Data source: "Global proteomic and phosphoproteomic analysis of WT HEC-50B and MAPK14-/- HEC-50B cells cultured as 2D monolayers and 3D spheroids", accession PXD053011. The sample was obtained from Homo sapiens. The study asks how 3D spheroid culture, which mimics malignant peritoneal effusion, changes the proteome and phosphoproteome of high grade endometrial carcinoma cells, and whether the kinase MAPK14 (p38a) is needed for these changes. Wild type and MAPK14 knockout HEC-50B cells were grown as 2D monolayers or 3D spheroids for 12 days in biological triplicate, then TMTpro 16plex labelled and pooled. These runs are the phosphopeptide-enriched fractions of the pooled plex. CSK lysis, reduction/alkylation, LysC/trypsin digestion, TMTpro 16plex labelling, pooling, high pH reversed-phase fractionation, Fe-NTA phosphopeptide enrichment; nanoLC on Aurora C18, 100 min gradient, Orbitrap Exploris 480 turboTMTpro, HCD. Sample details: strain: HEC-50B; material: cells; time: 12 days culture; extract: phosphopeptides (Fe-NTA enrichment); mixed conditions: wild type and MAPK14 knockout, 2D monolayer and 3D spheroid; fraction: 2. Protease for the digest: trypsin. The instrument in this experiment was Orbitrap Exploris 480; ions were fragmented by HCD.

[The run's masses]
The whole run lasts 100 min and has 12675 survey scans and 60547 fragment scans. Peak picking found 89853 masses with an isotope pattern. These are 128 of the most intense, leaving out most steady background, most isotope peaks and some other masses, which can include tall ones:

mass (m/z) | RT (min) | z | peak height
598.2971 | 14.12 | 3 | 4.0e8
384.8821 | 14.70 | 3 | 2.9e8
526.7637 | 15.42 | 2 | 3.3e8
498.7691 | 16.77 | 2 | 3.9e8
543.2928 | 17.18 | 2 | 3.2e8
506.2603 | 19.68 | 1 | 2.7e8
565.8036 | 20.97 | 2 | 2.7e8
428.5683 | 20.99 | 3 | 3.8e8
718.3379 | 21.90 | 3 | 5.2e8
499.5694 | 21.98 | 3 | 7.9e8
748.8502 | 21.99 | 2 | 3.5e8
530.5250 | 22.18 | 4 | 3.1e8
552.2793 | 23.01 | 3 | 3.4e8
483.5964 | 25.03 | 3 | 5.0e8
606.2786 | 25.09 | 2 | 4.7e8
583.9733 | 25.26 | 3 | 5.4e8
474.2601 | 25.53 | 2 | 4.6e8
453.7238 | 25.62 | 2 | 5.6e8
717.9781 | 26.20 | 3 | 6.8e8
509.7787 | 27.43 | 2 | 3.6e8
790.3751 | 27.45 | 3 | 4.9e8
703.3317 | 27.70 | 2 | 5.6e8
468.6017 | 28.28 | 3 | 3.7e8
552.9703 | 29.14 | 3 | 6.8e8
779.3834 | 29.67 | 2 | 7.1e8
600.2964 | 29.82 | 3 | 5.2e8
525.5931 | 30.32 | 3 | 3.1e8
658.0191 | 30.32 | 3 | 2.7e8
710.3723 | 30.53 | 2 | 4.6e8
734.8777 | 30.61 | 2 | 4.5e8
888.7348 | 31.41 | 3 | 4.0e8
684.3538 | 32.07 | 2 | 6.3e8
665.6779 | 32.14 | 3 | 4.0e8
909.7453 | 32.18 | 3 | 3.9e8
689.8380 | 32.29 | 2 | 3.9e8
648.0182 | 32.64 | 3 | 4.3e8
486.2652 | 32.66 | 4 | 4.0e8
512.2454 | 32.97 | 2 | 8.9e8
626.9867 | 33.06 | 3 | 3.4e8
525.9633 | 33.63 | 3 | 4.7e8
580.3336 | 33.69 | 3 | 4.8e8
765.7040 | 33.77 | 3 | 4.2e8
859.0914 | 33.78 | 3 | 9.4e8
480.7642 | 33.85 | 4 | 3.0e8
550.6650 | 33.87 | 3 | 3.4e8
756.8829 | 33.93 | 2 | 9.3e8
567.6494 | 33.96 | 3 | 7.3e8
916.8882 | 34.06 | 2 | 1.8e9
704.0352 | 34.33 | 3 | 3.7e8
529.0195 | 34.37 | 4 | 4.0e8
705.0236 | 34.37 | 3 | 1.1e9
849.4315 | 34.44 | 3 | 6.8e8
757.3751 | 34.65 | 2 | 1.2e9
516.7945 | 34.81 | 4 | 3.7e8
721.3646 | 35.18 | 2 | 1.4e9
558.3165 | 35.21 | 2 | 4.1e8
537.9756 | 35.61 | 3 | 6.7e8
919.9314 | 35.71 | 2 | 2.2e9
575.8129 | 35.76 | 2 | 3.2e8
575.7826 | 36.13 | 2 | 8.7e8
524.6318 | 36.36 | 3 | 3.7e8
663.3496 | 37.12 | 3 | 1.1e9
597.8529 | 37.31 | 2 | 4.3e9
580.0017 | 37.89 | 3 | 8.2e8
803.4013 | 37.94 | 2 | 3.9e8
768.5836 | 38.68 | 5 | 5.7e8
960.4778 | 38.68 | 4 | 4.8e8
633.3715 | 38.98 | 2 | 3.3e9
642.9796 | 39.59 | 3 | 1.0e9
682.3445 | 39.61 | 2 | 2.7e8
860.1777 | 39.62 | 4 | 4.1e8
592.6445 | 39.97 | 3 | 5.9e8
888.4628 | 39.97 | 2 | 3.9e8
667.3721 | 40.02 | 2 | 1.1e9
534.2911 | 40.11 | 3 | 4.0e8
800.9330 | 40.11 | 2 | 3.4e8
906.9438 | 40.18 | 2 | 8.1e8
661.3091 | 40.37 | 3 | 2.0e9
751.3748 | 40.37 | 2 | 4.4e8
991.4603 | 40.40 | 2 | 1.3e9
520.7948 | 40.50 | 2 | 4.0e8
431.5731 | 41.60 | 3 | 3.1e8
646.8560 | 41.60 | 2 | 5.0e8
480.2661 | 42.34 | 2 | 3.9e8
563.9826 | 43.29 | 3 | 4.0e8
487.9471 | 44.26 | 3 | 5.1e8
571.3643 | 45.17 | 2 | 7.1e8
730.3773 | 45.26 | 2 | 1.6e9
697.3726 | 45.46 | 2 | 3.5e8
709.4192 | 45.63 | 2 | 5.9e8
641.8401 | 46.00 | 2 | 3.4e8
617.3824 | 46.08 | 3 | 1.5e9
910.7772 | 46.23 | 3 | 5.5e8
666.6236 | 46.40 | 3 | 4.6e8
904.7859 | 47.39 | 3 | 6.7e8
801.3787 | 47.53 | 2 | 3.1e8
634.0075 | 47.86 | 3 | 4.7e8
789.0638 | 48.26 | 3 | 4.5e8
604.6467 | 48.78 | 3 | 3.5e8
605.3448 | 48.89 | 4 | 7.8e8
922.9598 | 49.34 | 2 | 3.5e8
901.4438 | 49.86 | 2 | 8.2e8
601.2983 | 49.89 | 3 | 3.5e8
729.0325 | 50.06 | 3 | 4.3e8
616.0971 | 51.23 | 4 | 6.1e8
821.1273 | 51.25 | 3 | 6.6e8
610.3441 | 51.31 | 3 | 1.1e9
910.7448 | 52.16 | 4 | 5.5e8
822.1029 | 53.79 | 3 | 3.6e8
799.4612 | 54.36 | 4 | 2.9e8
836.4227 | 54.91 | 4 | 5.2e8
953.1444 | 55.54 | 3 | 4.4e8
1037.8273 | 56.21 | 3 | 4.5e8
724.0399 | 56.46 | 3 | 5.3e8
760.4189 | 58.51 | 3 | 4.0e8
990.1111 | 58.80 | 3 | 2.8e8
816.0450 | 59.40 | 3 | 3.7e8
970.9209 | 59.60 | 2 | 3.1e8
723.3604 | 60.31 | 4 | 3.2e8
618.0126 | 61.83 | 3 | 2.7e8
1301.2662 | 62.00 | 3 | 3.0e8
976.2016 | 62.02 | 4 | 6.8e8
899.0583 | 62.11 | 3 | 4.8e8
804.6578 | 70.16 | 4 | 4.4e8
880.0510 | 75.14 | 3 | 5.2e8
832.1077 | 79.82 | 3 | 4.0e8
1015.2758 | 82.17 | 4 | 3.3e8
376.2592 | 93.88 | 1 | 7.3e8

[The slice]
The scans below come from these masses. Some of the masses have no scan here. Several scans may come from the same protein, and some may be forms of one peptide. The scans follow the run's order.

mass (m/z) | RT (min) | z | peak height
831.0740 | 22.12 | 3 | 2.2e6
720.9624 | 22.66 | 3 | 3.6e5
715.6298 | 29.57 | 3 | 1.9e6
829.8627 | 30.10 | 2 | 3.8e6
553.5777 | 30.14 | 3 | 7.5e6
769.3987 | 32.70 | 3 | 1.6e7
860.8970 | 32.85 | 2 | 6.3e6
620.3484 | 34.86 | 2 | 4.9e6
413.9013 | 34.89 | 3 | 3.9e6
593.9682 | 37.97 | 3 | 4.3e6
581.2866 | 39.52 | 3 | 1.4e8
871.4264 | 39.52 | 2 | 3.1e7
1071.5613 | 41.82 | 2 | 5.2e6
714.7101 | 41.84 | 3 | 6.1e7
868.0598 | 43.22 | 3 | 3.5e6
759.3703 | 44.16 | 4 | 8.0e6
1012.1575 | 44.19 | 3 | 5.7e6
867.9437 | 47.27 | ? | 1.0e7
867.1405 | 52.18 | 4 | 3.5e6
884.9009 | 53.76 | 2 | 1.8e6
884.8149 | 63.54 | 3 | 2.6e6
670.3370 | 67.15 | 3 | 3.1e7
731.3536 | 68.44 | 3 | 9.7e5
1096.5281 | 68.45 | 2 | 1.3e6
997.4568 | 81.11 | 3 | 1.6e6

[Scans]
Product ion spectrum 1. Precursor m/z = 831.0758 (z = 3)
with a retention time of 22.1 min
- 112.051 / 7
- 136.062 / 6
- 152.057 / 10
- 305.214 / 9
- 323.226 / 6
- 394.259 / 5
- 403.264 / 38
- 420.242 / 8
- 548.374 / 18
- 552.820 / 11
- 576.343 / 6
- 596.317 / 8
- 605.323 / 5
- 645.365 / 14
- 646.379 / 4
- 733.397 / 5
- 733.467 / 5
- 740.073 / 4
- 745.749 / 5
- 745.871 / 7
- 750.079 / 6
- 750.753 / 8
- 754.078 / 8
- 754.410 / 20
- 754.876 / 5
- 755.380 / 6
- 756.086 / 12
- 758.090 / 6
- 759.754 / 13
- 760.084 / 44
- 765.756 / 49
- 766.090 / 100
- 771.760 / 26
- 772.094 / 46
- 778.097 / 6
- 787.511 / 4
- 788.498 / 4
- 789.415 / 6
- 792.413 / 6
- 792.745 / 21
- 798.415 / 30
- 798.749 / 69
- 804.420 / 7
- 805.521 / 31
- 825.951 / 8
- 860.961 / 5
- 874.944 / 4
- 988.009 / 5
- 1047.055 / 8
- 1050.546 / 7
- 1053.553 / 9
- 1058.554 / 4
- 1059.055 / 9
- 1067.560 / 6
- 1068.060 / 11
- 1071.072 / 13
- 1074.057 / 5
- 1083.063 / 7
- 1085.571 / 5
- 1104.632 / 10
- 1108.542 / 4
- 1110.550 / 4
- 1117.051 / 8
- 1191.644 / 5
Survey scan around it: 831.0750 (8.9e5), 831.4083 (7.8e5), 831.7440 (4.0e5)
Possible peptides: {"[TMTpro]-DRS[Phospho]PHRSS[Phospho]PSDTRPK[TMTpro]": "60%", "[TMTpro]-DRS[Phospho]PHRS[Phospho]SPSDTRPK[TMTpro]": "25%"}
Too few site-determining ions to place the modification firmly.
Identified fragments under the best match: tag ion 305.214 | y4-H2O^2 394.259 | y4^2 403.264 | b1 420.242 | y2 548.374 | y7^2 552.820 | b2 576.343 | b3-H3PO4 645.365 | y4-H2O 787.511 | y4-NH3 788.498 | precursor-H3PO4^3 798.415 | precursor-H3PO4^3 iso1 798.749 | y4 805.521 | y12-H3PO4^2 825.951 | y12^2 874.944 | y7 1104.632

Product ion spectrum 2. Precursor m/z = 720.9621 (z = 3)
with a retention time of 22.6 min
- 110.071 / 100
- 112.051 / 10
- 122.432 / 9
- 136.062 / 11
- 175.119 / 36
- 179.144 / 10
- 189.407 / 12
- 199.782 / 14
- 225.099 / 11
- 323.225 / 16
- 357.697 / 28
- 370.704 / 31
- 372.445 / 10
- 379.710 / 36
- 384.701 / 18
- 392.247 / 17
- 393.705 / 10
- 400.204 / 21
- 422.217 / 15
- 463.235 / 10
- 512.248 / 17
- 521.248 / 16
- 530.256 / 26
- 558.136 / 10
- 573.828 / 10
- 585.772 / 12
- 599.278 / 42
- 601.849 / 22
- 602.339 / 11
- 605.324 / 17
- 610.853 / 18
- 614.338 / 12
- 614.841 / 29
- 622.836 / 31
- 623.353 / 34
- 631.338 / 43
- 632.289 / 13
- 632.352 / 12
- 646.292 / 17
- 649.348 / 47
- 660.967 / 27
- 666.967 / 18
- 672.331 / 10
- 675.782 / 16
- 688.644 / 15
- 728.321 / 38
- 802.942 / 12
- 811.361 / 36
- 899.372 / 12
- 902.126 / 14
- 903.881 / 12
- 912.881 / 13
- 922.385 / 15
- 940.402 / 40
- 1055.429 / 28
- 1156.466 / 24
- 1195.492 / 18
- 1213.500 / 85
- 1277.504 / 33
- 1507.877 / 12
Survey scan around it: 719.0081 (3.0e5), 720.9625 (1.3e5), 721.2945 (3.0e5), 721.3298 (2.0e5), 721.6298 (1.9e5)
Possible peptides: {"[TMTpro]-STS[Phospho]SHGTDEM[Oxidation]ESSSYR": "45%", "[TMTpro]-STSS[Phospho]HGTDEM[Oxidation]ESSSYR": "25%", "[TMTpro]-ST[Phospho]SSHGTDEM[Oxidation]ESSSYR": "25%"}
Too few site-determining ions to place the modification firmly.
Identified fragments under the best match: Imm-H 110.071 | y1 175.119 | b1 392.247 | b5-H3PO4^2 393.705 | b6-H3PO4^2 422.217 | y4 512.248 | b8-H3PO4^2 530.256 | y5 599.278 | b4-H3PO4 649.348 | y6 728.321 | y7-CH4SO 811.361 | y8-CH4SO 940.402 | y9-CH4SO 1055.429 | y11-CH4SO 1213.500 | y11 1277.504

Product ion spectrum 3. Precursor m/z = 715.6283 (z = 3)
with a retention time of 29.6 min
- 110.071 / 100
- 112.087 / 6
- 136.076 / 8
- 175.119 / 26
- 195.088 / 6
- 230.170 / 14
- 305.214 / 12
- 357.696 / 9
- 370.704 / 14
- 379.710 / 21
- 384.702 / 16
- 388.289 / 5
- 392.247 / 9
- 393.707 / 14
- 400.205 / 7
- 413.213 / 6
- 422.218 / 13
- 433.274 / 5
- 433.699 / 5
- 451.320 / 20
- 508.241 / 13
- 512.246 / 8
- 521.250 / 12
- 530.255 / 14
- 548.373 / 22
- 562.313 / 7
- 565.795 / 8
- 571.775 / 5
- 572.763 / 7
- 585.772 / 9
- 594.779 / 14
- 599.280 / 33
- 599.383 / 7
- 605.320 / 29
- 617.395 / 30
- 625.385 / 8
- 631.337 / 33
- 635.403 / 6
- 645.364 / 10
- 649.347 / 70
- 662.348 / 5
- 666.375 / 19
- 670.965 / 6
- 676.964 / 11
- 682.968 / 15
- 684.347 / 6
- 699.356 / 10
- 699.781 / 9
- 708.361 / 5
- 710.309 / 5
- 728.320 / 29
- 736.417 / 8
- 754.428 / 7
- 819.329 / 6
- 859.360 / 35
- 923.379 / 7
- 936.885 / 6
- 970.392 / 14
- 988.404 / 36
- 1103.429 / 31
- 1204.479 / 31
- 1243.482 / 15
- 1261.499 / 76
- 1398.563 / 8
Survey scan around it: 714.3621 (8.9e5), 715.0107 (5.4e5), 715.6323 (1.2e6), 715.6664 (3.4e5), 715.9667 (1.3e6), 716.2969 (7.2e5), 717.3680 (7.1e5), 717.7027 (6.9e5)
Possible peptides: {"[TMTpro]-ST[Phospho]SSHGTDEMESSSYR": "35%", "[TMTpro]-STS[Phospho]SHGTDEMESSSYR": "30%", "[TMTpro]-S[Phospho]TSSHGTDEMESSSYR": "15%", "[TMTpro]-STSS[Phospho]HGTDEMESSSYR": "10%"}
Too few site-determining ions to place the modification firmly.
Identified fragments under the best match: Imm-H 110.071 | Imm-R-NH3 112.087 | Imm-Y 136.076 | y1 175.119 | int(HG) 195.088 | tag ion 305.214 | b1 392.247 | b5-H3PO4^2 393.707 | b6-H3PO4^2 422.218 | y4 512.246 | b8-H3PO4^2 530.255 | b3-H3PO4 562.313 | b9-H3PO4^2 594.779 | y5 599.280 | b4-H3PO4 649.347 | precursor-H3PO4^3 682.968 | y12^2 699.781 | y6-H2O 710.309 | y6 728.320 | y7 859.360 | y8-H2O 970.392 | y8 988.404 | y9 1103.429 | y10 1204.479 | y11-H2O 1243.482 | y11 1261.499 | y12 1398.563

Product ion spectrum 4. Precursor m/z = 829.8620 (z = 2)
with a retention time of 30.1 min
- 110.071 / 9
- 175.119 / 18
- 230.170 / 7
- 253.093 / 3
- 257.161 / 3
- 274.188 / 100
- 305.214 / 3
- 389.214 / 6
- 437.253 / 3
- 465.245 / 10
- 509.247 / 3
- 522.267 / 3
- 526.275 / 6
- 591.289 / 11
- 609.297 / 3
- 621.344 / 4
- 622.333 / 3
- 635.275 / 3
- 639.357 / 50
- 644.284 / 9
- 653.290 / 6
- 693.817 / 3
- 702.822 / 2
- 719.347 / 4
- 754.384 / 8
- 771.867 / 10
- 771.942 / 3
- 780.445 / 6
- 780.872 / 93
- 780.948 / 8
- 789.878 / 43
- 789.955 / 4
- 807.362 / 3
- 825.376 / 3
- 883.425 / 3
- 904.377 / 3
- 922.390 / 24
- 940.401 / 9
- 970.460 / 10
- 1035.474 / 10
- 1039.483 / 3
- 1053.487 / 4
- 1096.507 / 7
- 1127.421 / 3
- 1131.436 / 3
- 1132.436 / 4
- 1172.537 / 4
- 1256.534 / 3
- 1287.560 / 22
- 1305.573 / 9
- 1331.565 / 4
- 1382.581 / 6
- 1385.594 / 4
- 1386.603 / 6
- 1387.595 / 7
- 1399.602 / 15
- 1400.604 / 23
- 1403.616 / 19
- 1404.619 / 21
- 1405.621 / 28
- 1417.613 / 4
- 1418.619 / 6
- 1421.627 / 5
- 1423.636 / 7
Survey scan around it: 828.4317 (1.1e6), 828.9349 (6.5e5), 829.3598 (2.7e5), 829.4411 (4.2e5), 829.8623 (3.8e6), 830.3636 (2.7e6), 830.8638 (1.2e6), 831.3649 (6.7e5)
Possible peptides: {"[TMTpro]-C[Carbamidomethyl]GS[Phospho]SEDLHDVR": "85%", "[TMTpro]-C[Carbamidomethyl]GSS[Phospho]EDLHDVR": "15%"}
Too few site-determining ions to place the modification firmly.
Identified fragments under the best match: Imm-H 110.071 | y1 175.119 | int(HD) 253.093 | y2-NH3 257.161 | y2 274.188 | tag ion 305.214 | y3 389.214 | a1 437.253 | b1 465.245 | y4-NH3 509.247 | b2 522.267 | y4 526.275 | b3-H3PO4 591.289 | y5-H2O 621.344 | y5-NH3 622.333 | y5 639.357 | b9-H3PO4^2 644.284 | b10-H3PO4^2 693.817 | y6 754.384 | precursor-H3PO4^2 780.872 | b5-H3PO4 807.362 | y7 883.425 | b6-H3PO4 922.390 | y8 970.460 | b7-H3PO4 1035.474 | y9-H3PO4 1039.483 | y10-H3PO4 1096.507 | b8-H3PO4 1172.537 | b9-H3PO4 1287.560

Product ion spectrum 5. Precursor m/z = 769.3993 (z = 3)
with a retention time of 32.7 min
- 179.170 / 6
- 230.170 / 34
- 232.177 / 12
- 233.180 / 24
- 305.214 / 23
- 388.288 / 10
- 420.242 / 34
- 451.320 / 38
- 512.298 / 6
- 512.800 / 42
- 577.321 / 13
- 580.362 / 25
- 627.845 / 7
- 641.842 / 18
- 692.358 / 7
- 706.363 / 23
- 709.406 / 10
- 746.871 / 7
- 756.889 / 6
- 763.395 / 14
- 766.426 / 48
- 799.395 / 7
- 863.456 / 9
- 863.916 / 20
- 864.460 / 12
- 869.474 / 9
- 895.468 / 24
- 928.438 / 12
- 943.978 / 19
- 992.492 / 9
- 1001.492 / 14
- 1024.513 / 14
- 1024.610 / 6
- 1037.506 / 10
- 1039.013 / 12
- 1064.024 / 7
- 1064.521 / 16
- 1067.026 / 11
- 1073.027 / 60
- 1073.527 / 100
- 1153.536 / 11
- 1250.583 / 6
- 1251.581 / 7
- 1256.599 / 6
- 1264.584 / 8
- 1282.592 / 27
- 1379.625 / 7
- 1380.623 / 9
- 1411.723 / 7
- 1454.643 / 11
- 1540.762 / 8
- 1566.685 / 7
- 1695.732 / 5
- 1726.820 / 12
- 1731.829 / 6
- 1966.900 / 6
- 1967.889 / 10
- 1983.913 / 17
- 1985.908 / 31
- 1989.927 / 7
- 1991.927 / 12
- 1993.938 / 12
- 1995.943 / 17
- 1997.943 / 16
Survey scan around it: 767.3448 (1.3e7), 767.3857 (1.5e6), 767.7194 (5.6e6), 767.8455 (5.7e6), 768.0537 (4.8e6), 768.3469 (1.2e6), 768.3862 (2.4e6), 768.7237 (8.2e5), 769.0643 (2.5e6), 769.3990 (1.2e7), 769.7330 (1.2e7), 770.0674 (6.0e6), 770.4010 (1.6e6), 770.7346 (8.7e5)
Possible peptides: {"[TMTpro]-DK[TMTpro]GDEEEEGEEK[TMTpro]": "99%"}
Identified fragments: tag ion 305.214 | b1 420.242 | y1 451.320 | b4^2 512.800 | b5^2 577.321 | y2 580.362 | b6^2 641.842 | b7^2 706.363 | y3 709.406 | precursor-H2O^3 763.395 | y4 766.426 | b9^2 799.395 | b10^2 863.916 | y5 895.468 | b11^2 928.438 | y11^2 943.978 | y6 1024.513 | y8-H2O 1264.584 | y8 1282.592 | y9-H2O 1379.625 | y9-H2O iso1 1380.623 | b7 1411.723 | y10 1454.643 | b8 1540.762 | b10 1726.820

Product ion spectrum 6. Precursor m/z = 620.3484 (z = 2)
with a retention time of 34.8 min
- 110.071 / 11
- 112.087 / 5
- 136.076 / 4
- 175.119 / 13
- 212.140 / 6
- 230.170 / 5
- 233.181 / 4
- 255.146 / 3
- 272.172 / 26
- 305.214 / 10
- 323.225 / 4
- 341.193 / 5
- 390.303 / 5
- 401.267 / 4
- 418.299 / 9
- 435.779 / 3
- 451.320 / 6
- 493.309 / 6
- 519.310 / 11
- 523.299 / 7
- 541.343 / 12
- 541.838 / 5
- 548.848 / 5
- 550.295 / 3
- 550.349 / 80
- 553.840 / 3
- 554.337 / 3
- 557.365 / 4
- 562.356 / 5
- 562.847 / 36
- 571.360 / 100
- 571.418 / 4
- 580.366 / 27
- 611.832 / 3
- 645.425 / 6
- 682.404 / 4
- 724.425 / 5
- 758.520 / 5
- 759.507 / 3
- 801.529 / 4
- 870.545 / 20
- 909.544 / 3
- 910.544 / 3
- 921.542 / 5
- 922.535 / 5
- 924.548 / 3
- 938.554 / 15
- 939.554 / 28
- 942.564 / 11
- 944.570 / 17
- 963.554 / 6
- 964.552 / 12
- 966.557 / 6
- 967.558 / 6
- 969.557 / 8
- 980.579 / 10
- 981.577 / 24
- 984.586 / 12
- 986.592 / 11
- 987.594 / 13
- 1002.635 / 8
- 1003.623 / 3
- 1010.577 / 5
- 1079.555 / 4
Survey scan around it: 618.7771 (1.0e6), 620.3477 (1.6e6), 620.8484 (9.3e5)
Possible peptides: {"[TMTpro]-ILNRS[Phospho]PR": "90%", "[TMTpro]-LVGRAS[Phospho]PR": "5%"}
More than one peptide fits the precursor and some of the fragments.
Identified fragments under the best match: Imm-R-NH3 112.087 | y1 175.119 | y2-NH3 255.146 | y2 272.172 | tag ion 305.214 | y3-H3PO4 341.193 | a1 390.303 | b4^2 401.267 | b1 418.299 | b5-H3PO4^2 435.779 | precursor-H3PO4^2 571.360 | precursor-NH3^2 611.832 | b3 645.425 | y6-H3PO4 724.425 | b4 801.529 | b5-H3PO4 870.545

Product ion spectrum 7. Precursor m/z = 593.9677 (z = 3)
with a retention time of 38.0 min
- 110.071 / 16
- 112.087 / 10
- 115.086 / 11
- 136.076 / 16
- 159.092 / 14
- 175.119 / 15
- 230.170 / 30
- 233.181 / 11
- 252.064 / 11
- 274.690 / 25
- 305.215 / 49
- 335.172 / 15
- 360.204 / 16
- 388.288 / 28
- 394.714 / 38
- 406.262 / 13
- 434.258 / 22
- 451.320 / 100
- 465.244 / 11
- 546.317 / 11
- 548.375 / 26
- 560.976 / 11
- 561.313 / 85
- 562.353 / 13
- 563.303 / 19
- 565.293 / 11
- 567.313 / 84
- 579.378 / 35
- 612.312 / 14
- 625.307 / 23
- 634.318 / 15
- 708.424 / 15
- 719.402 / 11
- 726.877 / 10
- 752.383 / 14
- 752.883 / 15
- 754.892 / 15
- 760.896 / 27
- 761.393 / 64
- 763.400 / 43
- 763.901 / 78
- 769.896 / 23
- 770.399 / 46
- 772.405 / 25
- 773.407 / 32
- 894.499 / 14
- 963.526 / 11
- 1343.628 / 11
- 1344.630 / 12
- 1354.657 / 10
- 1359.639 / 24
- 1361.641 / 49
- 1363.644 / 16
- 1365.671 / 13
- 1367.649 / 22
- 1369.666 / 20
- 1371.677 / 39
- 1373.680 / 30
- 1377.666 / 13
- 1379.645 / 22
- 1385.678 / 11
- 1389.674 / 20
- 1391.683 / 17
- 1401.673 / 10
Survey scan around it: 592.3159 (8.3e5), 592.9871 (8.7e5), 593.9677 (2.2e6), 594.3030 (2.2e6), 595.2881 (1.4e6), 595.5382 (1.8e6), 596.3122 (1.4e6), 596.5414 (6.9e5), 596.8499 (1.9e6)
Possible peptides: {"[TMTpro]-EERS[Phospho]WEQK[TMTpro]": "99%"}
Identified fragments: Imm-R-NH3 112.087 | Imm-W 159.092 | tag ion 305.215 | b3^2 360.204 | b4-H3PO4^2 394.714 | a1 406.262 | b1 434.258 | y1 451.320 | precursor-H3PO4^3 561.313 | y2-NH3 562.353 | b2 563.303 | y2 579.378 | y3 708.424 | b3 719.402 | y4 894.499 | y5-H3PO4 963.526

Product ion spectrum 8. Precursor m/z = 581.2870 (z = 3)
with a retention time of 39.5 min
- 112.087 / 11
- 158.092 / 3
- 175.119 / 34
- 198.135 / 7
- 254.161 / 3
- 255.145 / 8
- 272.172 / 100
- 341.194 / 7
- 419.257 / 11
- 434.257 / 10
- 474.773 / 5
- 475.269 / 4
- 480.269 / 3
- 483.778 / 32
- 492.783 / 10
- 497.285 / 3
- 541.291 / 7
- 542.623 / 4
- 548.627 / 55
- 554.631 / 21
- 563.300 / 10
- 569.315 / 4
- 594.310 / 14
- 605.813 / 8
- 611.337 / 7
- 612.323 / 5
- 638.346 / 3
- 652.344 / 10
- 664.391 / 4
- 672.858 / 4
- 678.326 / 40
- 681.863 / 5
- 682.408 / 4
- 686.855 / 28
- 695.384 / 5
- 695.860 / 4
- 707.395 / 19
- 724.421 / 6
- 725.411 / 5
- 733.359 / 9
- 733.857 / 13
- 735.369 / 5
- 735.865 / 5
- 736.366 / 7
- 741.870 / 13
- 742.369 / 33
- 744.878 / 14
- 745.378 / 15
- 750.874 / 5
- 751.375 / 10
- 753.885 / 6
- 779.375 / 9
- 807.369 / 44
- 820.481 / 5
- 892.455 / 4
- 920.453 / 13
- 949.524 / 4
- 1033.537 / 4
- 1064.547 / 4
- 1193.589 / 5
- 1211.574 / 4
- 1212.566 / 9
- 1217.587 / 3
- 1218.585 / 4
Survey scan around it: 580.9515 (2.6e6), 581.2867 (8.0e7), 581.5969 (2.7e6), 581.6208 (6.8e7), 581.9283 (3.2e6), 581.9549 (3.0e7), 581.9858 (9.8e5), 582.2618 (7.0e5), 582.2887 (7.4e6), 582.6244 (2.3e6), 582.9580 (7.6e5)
Compared with scan 6, the neutral mass is about 502.16 Da heavier. Recurring here: scan 6's y1 and y2. Shifted by that mass, divided by the ion's charge: scan 6's b1 to 920.453 (b5 here), b4^2 to 652.344 (b8^2 here).
Possible peptides: {"[TMTpro]-EEDEILNRS[Phospho]PR": "99%"}
Identified fragments: Imm-R-NH3 112.087 | y1-NH3 158.092 | y1 175.119 | y2-H2O 254.161 | y2-NH3 255.145 | y2 272.172 | y3-H3PO4 341.194 | y7-H3PO4^2 419.257 | b1 434.257 | y8-H3PO4^2 483.778 | y9-H3PO4^2 541.291 | precursor-H3PO4^3 548.627 | b2 563.300 | y10-H3PO4^2 605.813 | y5-H3PO4 611.337 | b8^2 652.344 | b3 678.326 | b9-H3PO4^2 686.855 | y6-H3PO4 724.421 | a4 779.375 | b4 807.369 | a5 892.455 | b5 920.453 | b6 1033.537

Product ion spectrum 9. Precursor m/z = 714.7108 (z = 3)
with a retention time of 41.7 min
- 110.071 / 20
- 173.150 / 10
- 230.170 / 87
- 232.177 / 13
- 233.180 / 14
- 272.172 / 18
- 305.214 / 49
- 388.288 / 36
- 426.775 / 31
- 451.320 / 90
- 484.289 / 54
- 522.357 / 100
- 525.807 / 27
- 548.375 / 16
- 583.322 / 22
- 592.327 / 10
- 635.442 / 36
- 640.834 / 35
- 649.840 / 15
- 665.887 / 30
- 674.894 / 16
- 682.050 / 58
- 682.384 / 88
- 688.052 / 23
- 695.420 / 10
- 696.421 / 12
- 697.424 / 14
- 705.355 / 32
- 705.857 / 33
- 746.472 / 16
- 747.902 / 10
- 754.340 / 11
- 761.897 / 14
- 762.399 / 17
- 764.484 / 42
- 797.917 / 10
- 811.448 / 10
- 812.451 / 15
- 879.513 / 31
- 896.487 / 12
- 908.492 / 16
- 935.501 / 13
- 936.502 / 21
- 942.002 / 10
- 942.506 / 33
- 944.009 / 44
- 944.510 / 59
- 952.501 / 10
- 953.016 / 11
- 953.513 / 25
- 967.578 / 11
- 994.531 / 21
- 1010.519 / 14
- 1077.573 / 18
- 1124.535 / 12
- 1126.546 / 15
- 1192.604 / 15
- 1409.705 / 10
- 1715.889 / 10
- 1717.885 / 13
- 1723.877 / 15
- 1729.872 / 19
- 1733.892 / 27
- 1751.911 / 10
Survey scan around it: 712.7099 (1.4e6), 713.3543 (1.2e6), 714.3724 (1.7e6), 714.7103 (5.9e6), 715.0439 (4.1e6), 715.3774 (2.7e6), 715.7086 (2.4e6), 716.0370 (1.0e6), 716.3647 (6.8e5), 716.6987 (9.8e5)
Possible peptides: {"[TMTpro]-K[TMTpro]DDT[Phospho]DDEIAK[TMTpro]": "99%"}
Identified fragments: tag ion 305.214 | b2^2 426.775 | y1 451.320 | b3^2 484.289 | y2 522.357 | b4-H3PO4^2 525.807 | b5-H3PO4^2 583.322 | y3 635.442 | b6-H3PO4^2 640.834 | precursor-H3PO4^3 682.050 | precursor-H3PO4^3 iso1 682.384 | b7-H3PO4^2 705.355 | b7-H3PO4^2 iso1 705.857 | y4-H2O 746.472 | b7^2 754.340 | b8-H3PO4^2 761.897 | b8-H3PO4^2 iso1 762.399 | y4 764.484 | y5 879.513 | b3 967.578 | y6 994.531 | y7-H3PO4 1077.573 | y8-H3PO4 1192.604 | b7-H3PO4 1409.705

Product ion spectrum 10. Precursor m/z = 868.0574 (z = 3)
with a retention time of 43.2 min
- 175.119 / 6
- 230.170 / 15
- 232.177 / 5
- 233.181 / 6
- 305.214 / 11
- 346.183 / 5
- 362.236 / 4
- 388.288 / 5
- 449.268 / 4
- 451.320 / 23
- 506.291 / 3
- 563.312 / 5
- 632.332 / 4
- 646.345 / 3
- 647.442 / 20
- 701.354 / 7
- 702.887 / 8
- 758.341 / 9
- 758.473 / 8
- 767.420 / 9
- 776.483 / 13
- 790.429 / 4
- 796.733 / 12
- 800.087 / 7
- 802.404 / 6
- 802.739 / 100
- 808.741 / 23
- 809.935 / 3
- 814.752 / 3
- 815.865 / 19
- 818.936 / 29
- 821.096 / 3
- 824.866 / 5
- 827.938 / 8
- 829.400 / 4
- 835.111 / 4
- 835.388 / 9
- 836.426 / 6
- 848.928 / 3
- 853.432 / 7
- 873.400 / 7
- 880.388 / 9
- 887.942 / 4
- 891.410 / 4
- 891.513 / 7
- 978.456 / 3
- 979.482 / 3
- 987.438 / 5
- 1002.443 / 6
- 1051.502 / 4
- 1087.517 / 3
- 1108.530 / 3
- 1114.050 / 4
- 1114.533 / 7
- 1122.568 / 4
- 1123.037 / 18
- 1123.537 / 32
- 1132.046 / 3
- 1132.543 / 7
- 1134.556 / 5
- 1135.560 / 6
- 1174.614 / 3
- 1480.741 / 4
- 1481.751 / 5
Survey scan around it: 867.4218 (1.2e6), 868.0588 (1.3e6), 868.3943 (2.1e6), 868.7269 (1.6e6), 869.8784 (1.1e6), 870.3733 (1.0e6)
Possible peptides: {"[TMTpro]-GSGGS[Phospho]S[Phospho]GDELREDDEPVK[TMTpro]": "99%"}
Identified fragments: tag ion 305.214 | b1 362.236 | b2 449.268 | y1 451.320 | b3 506.291 | b4 563.312 | b5-H3PO4 632.332 | y8^2 646.345 | y3 647.442 | y9^2 702.887 | y4-H2O 758.473 | y4 776.483 | y12^2 853.432 | y13-H3PO4^2 887.942 | y5 891.513

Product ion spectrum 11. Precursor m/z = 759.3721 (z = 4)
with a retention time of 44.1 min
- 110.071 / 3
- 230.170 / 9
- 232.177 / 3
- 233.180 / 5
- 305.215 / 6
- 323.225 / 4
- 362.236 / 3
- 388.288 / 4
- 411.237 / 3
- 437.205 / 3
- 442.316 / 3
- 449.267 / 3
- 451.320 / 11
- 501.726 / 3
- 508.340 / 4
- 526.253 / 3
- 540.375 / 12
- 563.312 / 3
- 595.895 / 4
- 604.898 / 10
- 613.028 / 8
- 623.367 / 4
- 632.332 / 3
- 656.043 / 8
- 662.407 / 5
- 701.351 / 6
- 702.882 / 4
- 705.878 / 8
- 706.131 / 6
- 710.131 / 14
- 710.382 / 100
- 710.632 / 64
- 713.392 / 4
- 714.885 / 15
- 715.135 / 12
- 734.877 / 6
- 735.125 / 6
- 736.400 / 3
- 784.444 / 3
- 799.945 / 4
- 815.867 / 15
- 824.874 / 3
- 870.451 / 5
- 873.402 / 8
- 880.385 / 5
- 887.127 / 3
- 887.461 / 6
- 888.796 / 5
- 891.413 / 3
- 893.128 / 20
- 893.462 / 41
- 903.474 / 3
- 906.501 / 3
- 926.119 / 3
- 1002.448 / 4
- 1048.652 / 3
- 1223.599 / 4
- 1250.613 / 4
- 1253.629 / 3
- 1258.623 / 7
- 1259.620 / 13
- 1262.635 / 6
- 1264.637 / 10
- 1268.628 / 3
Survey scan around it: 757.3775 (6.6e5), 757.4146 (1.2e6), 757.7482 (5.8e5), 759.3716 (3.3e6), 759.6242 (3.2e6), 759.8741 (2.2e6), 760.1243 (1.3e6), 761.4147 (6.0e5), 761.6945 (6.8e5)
Compared with scan 10, this peptide measures about 432.31 Da heavier. Shared peaks include scan 10's b1, b2, b4 and y1.
Possible peptides: {"[TMTpro]-GSGGS[Phospho]S[Phospho]GDELREDDEPVK[TMTpro]K[TMTpro]": "99%"}
Identified fragments: tag ion 305.215 | b1 362.236 | y2^2 442.316 | b2 449.267 | y1 451.320 | y4^2 540.375 | b4 563.312 | y5-H2O^2 595.895 | y5^2 604.898 | y10^3 613.028 | b5-H3PO4 632.332 | y11^3 656.043 | y6^2 662.407 | y13^3 713.392 | precursor-H3PO4^4 734.877 | precursor-H3PO4^4 iso1 735.125 | y8^2 784.444

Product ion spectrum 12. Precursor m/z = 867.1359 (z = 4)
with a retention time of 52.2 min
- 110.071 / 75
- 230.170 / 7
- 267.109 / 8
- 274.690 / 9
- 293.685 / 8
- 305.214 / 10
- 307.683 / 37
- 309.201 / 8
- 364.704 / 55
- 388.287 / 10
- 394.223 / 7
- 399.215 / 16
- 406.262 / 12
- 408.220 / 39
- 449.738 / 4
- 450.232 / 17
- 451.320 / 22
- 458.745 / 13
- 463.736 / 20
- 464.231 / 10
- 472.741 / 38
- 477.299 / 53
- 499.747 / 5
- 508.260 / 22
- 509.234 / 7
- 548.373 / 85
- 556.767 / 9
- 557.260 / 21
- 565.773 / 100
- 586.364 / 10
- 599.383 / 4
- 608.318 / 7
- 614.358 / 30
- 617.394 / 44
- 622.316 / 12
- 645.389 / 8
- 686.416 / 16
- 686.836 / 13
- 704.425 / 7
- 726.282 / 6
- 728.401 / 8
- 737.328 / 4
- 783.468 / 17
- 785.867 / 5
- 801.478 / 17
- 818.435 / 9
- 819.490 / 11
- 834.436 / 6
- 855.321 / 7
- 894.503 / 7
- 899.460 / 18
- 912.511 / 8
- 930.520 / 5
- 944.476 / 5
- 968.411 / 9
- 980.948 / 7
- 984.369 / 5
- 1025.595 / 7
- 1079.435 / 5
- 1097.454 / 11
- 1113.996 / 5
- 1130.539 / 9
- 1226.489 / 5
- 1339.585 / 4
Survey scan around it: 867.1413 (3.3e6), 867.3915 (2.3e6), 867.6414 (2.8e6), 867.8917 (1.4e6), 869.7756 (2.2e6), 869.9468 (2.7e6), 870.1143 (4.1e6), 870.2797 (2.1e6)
Possible peptides: {"[TMTpro]-TAHNSEADLEES[Phospho]FNEHELEPSS[Phospho]PK[TMTpro]": "90%"}
Identified fragments: Imm-H 110.071 | int(EH) 267.109 | y2^2 274.690 | tag ion 305.214 | b3^2 307.683 | y3-H3PO4^2 309.201 | b4^2 364.704 | b5-H2O^2 399.215 | b1 406.262 | b5^2 408.220 | y5^2 450.232 | y1 451.320 | b6-H2O^2 463.736 | b6-NH3^2 464.231 | b6^2 472.741 | b2 477.299 | b7-NH3^2 499.747 | b7^2 508.260 | int(EHEL) 509.234 | y2 548.373 | b8-H2O^2 556.767 | b8-NH3^2 557.260 | b8^2 565.773 | a3 586.364 | b3 614.358 | y3-H3PO4 617.394 | b9^2 622.316 | b10^2 686.836 | y4-H3PO4 704.425 | b4 728.401 | b12-H3PO4^2 785.867 | y5-H3PO4 801.478 | y5 899.460 | y6-H3PO4 930.520 | b6 944.476 | b15-H3PO4^2 980.948 | b17-H3PO4^2 1113.996 | b8 1130.539

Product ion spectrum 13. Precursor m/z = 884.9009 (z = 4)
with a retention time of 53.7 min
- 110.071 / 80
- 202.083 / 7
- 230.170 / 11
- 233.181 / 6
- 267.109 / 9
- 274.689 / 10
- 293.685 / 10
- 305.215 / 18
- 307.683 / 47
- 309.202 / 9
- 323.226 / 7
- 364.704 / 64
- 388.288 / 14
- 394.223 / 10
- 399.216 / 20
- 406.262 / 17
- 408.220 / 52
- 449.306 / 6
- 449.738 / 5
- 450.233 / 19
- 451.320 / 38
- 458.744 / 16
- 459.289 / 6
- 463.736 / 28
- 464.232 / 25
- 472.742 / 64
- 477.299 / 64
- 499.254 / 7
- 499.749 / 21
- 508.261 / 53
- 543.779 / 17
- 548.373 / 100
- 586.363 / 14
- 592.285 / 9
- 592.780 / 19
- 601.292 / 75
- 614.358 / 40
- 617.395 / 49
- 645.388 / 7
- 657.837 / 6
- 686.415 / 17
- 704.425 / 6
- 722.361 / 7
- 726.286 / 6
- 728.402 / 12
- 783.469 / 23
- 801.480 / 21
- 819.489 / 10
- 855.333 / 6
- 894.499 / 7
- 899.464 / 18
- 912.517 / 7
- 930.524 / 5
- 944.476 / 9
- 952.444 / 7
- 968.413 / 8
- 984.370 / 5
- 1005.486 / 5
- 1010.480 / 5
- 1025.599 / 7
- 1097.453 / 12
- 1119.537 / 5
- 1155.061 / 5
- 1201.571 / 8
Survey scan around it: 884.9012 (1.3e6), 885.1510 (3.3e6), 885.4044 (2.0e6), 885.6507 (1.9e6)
Possible peptides: {"[TMTpro]-TAHNSEAADLEES[Phospho]FNEHELEPSS[Phospho]PK[TMTpro]": "99%"}
Identified fragments: Imm-H 110.071 | int(NS) 202.083 | int(EH) 267.109 | y2^2 274.689 | tag ion 305.215 | b3^2 307.683 | y3-H3PO4^2 309.202 | b4^2 364.704 | b5-H2O^2 399.216 | b1 406.262 | b5^2 408.220 | a2 449.306 | y5^2 450.233 | y1 451.320 | b2-H2O 459.289 | b6-H2O^2 463.736 | b6-NH3^2 464.232 | b6^2 472.742 | b2 477.299 | b7-H2O^2 499.254 | b7-NH3^2 499.749 | b7^2 508.261 | b8^2 543.779 | y2 548.373 | a3 586.363 | b9-H2O^2 592.285 | b9-NH3^2 592.780 | b9^2 601.292 | b3 614.358 | y3-H3PO4 617.395 | b10^2 657.837 | y4-H3PO4 704.425 | b11^2 722.361 | b4 728.402 | y5-H3PO4 801.480 | y5 899.464 | y6-H3PO4 930.524 | b6 944.476 | y6-H2O 1010.480 | b9 1201.571

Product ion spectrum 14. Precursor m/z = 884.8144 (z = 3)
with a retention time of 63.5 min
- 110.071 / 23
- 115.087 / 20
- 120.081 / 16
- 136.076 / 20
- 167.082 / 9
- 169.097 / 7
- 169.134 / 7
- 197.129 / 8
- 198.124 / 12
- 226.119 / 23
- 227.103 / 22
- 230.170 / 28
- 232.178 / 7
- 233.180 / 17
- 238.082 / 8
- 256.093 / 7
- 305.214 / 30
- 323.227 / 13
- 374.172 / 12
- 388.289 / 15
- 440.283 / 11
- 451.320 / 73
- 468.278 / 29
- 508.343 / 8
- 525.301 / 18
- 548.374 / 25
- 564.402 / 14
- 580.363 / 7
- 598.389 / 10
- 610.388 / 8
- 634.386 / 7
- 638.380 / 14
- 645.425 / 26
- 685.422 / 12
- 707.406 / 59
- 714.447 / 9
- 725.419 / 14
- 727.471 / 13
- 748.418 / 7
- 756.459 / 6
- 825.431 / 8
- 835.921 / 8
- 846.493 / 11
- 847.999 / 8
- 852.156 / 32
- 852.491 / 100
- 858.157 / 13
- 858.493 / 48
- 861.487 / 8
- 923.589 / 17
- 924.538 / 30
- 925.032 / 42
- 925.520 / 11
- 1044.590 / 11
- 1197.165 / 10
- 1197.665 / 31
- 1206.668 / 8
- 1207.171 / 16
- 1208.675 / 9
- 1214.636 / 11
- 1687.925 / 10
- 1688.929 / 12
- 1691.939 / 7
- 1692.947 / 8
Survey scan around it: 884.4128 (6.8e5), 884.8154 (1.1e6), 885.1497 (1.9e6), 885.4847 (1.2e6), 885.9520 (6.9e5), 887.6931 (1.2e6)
Possible peptides: {"[TMTpro]-YGLS[Phospho]PGPVTESTRPVYLK[TMTpro]": "95%"}
Identified fragments: Imm-Y 136.076 | tag ion 305.214 | a1 440.283 | y1 451.320 | b1 468.278 | b2 525.301 | y2 564.402 | a3 610.388 | y8^2 634.386 | b3 638.380 | b4-H3PO4 707.406 | y3 727.471 | precursor-H3PO4^3 852.156 | b6-H3PO4 861.487 | y5 923.589 | y14^2 924.538 | y14^2 iso1 925.032

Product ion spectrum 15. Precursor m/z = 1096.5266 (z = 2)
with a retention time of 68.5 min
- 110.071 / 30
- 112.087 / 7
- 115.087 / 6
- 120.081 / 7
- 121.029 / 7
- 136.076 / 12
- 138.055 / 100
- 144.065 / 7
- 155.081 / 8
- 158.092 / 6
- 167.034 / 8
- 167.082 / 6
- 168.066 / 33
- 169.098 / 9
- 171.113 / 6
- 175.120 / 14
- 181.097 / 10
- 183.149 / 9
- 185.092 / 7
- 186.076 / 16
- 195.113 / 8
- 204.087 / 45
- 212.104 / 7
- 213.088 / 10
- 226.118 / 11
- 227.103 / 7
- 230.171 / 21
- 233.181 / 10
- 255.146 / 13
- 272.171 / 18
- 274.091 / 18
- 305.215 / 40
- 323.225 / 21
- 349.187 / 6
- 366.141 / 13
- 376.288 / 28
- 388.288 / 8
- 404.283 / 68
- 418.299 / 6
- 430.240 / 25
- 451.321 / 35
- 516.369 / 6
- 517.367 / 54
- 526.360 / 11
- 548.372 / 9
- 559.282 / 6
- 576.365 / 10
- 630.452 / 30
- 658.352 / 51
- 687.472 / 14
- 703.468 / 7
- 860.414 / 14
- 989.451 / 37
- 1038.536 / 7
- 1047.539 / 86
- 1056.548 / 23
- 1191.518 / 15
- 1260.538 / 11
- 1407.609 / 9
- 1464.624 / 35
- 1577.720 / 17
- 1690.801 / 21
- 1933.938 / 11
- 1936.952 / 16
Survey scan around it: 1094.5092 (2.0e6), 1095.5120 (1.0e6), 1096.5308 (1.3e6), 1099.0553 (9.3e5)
Possible peptides: {"[TMTpro]-VLLGFS[Phospho]SDESDVEASPR": "95%"}
Identified fragments: Imm-R-NH3 112.087 | Imm-F 120.081 | y1-NH3 158.092 | int(SP-H2O) 167.082 | int(LG) 171.113 | y1 175.120 | int(SP) 185.092 | y2-NH3 255.146 | y2 272.171 | tag ion 305.215 | a1 376.288 | b1 404.283 | y4 430.240 | b2 517.367 | y5 559.282 | b3 630.452 | y6 658.352 | b4 687.472 | y8 860.414 | y9 989.451 | precursor-H3PO4^2 1047.539 | y11 1191.518 | y12-H3PO4 1260.538 | y13-H3PO4 1407.609 | y14-H3PO4 1464.624 | y15-H3PO4 1577.720 | y16-H3PO4 1690.801

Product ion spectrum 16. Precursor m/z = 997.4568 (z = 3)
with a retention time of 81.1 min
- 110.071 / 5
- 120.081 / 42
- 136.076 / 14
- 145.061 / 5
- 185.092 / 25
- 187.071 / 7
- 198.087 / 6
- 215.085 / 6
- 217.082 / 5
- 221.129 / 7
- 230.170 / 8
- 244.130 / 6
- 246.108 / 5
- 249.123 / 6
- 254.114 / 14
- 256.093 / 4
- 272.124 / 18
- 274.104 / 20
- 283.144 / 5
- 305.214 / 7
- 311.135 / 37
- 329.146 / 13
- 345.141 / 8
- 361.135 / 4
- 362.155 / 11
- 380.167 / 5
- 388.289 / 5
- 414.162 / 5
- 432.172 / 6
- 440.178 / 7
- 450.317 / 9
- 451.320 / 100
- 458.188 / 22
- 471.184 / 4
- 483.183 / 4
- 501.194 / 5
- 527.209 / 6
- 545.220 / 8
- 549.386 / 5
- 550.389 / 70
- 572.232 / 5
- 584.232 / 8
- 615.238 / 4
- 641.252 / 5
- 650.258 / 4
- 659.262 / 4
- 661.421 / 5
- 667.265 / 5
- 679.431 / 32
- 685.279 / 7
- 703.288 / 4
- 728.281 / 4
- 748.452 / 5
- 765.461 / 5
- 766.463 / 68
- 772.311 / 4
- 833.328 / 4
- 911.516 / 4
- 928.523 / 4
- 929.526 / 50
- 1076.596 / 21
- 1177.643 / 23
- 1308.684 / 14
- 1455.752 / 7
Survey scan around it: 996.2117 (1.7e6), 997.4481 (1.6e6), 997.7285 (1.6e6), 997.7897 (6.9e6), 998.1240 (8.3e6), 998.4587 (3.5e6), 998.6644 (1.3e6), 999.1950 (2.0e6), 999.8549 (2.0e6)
Possible peptides: {"[Acetyl]-AASGESGTSGGGGSTEEAFMTFYSEVK[TMTpro]": "99%"}
Identified fragments: Imm-F 120.081 | Imm-Y 136.076 | int(SG) 145.061 | b2 185.092 | int(GE) 187.071 | int(ES) 217.082 | int(TF-CO) 221.129 | a3 244.130 | int(SGT) 246.108 | int(TF) 249.123 | b3-H2O 254.114 | int(SGE-H2O) 256.093 | b3 272.124 | int(SGE) 274.104 | tag ion 305.214 | b4-H2O 311.135 | b4 329.146 | int(ASGE) 345.141 | int(SGES) 361.135 | int(FMT-H2O) 362.155 | int(FMT) 380.167 | b5-H2O 440.178 | y1 451.320 | b5 458.188 | b6-H2O 527.209 | b6 545.220 | y2 550.389 | b7-H2O 584.232 | y3-H2O 661.421 | y3 679.431 | b8-H2O 685.279 | b8 703.288 | y4-H2O 748.452 | y4 766.463 | b9-H2O 772.311 | y5-H2O 911.516 | y5 929.526 | y6 1076.596 | y7 1177.643 | y8 1308.684 | y9 1455.752

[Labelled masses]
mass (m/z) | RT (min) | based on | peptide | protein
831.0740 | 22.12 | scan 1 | [TMTpro]-DRS[Phospho]PHRSS[Phospho]PSDTRPK[TMTpro] (site uncertain) | PHF6
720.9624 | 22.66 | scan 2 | [TMTpro]-STS[Phospho]SHGTDEM[Oxidation]ESSSYR (site uncertain) | PHF6
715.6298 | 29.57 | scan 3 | [TMTpro]-ST[Phospho]SSHGTDEMESSSYR (site uncertain) | PHF6
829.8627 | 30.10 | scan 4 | [TMTpro]-C[Carbamidomethyl]GS[Phospho]SEDLHDVR (site uncertain) | a variant or close relative of HDGFL2
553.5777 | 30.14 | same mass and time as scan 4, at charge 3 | [TMTpro]-C[Carbamidomethyl]GS[Phospho]SEDLHDVR (site uncertain) | a variant or close relative of HDGFL2
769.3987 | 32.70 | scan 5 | [TMTpro]-DK[TMTpro]GDEEEEGEEK[TMTpro] | CANX
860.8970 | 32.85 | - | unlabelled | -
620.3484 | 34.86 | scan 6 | [TMTpro]-ILNRS[Phospho]PR | CANX
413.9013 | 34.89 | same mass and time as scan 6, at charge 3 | [TMTpro]-ILNRS[Phospho]PR | CANX
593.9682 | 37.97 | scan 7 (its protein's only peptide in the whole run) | [TMTpro]-EERS[Phospho]WEQK[TMTpro] | CDC37 (rests on one peptide)
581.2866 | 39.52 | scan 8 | [TMTpro]-EEDEILNRS[Phospho]PR | CANX
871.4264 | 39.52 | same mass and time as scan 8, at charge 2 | [TMTpro]-EEDEILNRS[Phospho]PR | CANX
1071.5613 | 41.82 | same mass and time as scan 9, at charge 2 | [TMTpro]-K[TMTpro]DDT[Phospho]DDEIAK[TMTpro] | CANX
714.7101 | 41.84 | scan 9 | [TMTpro]-K[TMTpro]DDT[Phospho]DDEIAK[TMTpro] | CANX
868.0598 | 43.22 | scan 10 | [TMTpro]-GSGGS[Phospho]S[Phospho]GDELREDDEPVK[TMTpro] | HDGFL2
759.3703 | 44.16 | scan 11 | [TMTpro]-GSGGS[Phospho]S[Phospho]GDELREDDEPVK[TMTpro]K[TMTpro] | HDGFL2
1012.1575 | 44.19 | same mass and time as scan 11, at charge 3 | [TMTpro]-GSGGS[Phospho]S[Phospho]GDELREDDEPVK[TMTpro]K[TMTpro] | HDGFL2
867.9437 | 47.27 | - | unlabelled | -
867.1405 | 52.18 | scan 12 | [TMTpro]-TAHNSEADLEES[Phospho]FNEHELEPSS[Phospho]PK[TMTpro] | PHF6
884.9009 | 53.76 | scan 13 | [TMTpro]-TAHNSEAADLEES[Phospho]FNEHELEPSS[Phospho]PK[TMTpro] | a variant or close relative of PHF6
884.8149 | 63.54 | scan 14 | [TMTpro]-YGLS[Phospho]PGPVTESTRPVYLK[TMTpro] | LEMD3
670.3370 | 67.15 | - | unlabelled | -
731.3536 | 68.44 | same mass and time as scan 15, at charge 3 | [TMTpro]-VLLGFS[Phospho]SDESDVEASPR | LEMD3
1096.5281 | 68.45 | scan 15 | [TMTpro]-VLLGFS[Phospho]SDESDVEASPR | LEMD3
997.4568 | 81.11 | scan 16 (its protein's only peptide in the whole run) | [Acetyl]-AASGESGTSGGGGSTEEAFMTFYSEVK[TMTpro] | DNAJC8 (rests on one peptide)

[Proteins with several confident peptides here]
- Scans 1, 2, 3, 12 and 13: 4 peptides of PHD finger protein 6 (PHF6, Q8IWS0) or of its close relatives.
- Scans 4, 10 and 11: 3 peptides of Hepatoma-derived growth factor-related protein 2 (HDGFL2, Q7Z4V5) or of its close relatives.
- Scans 5, 6, 8 and 9: 4 peptides of Calnexin (CANX, P27824). These scans cover residues 90-99, 536-547 and 575-585 of its 592 residues.
- Scans 14 and 15: 2 peptides of Inner nuclear membrane protein Man1 (LEMD3, Q9Y2U8). These scans cover residues 24-41 and 135-151 of its 911 residues.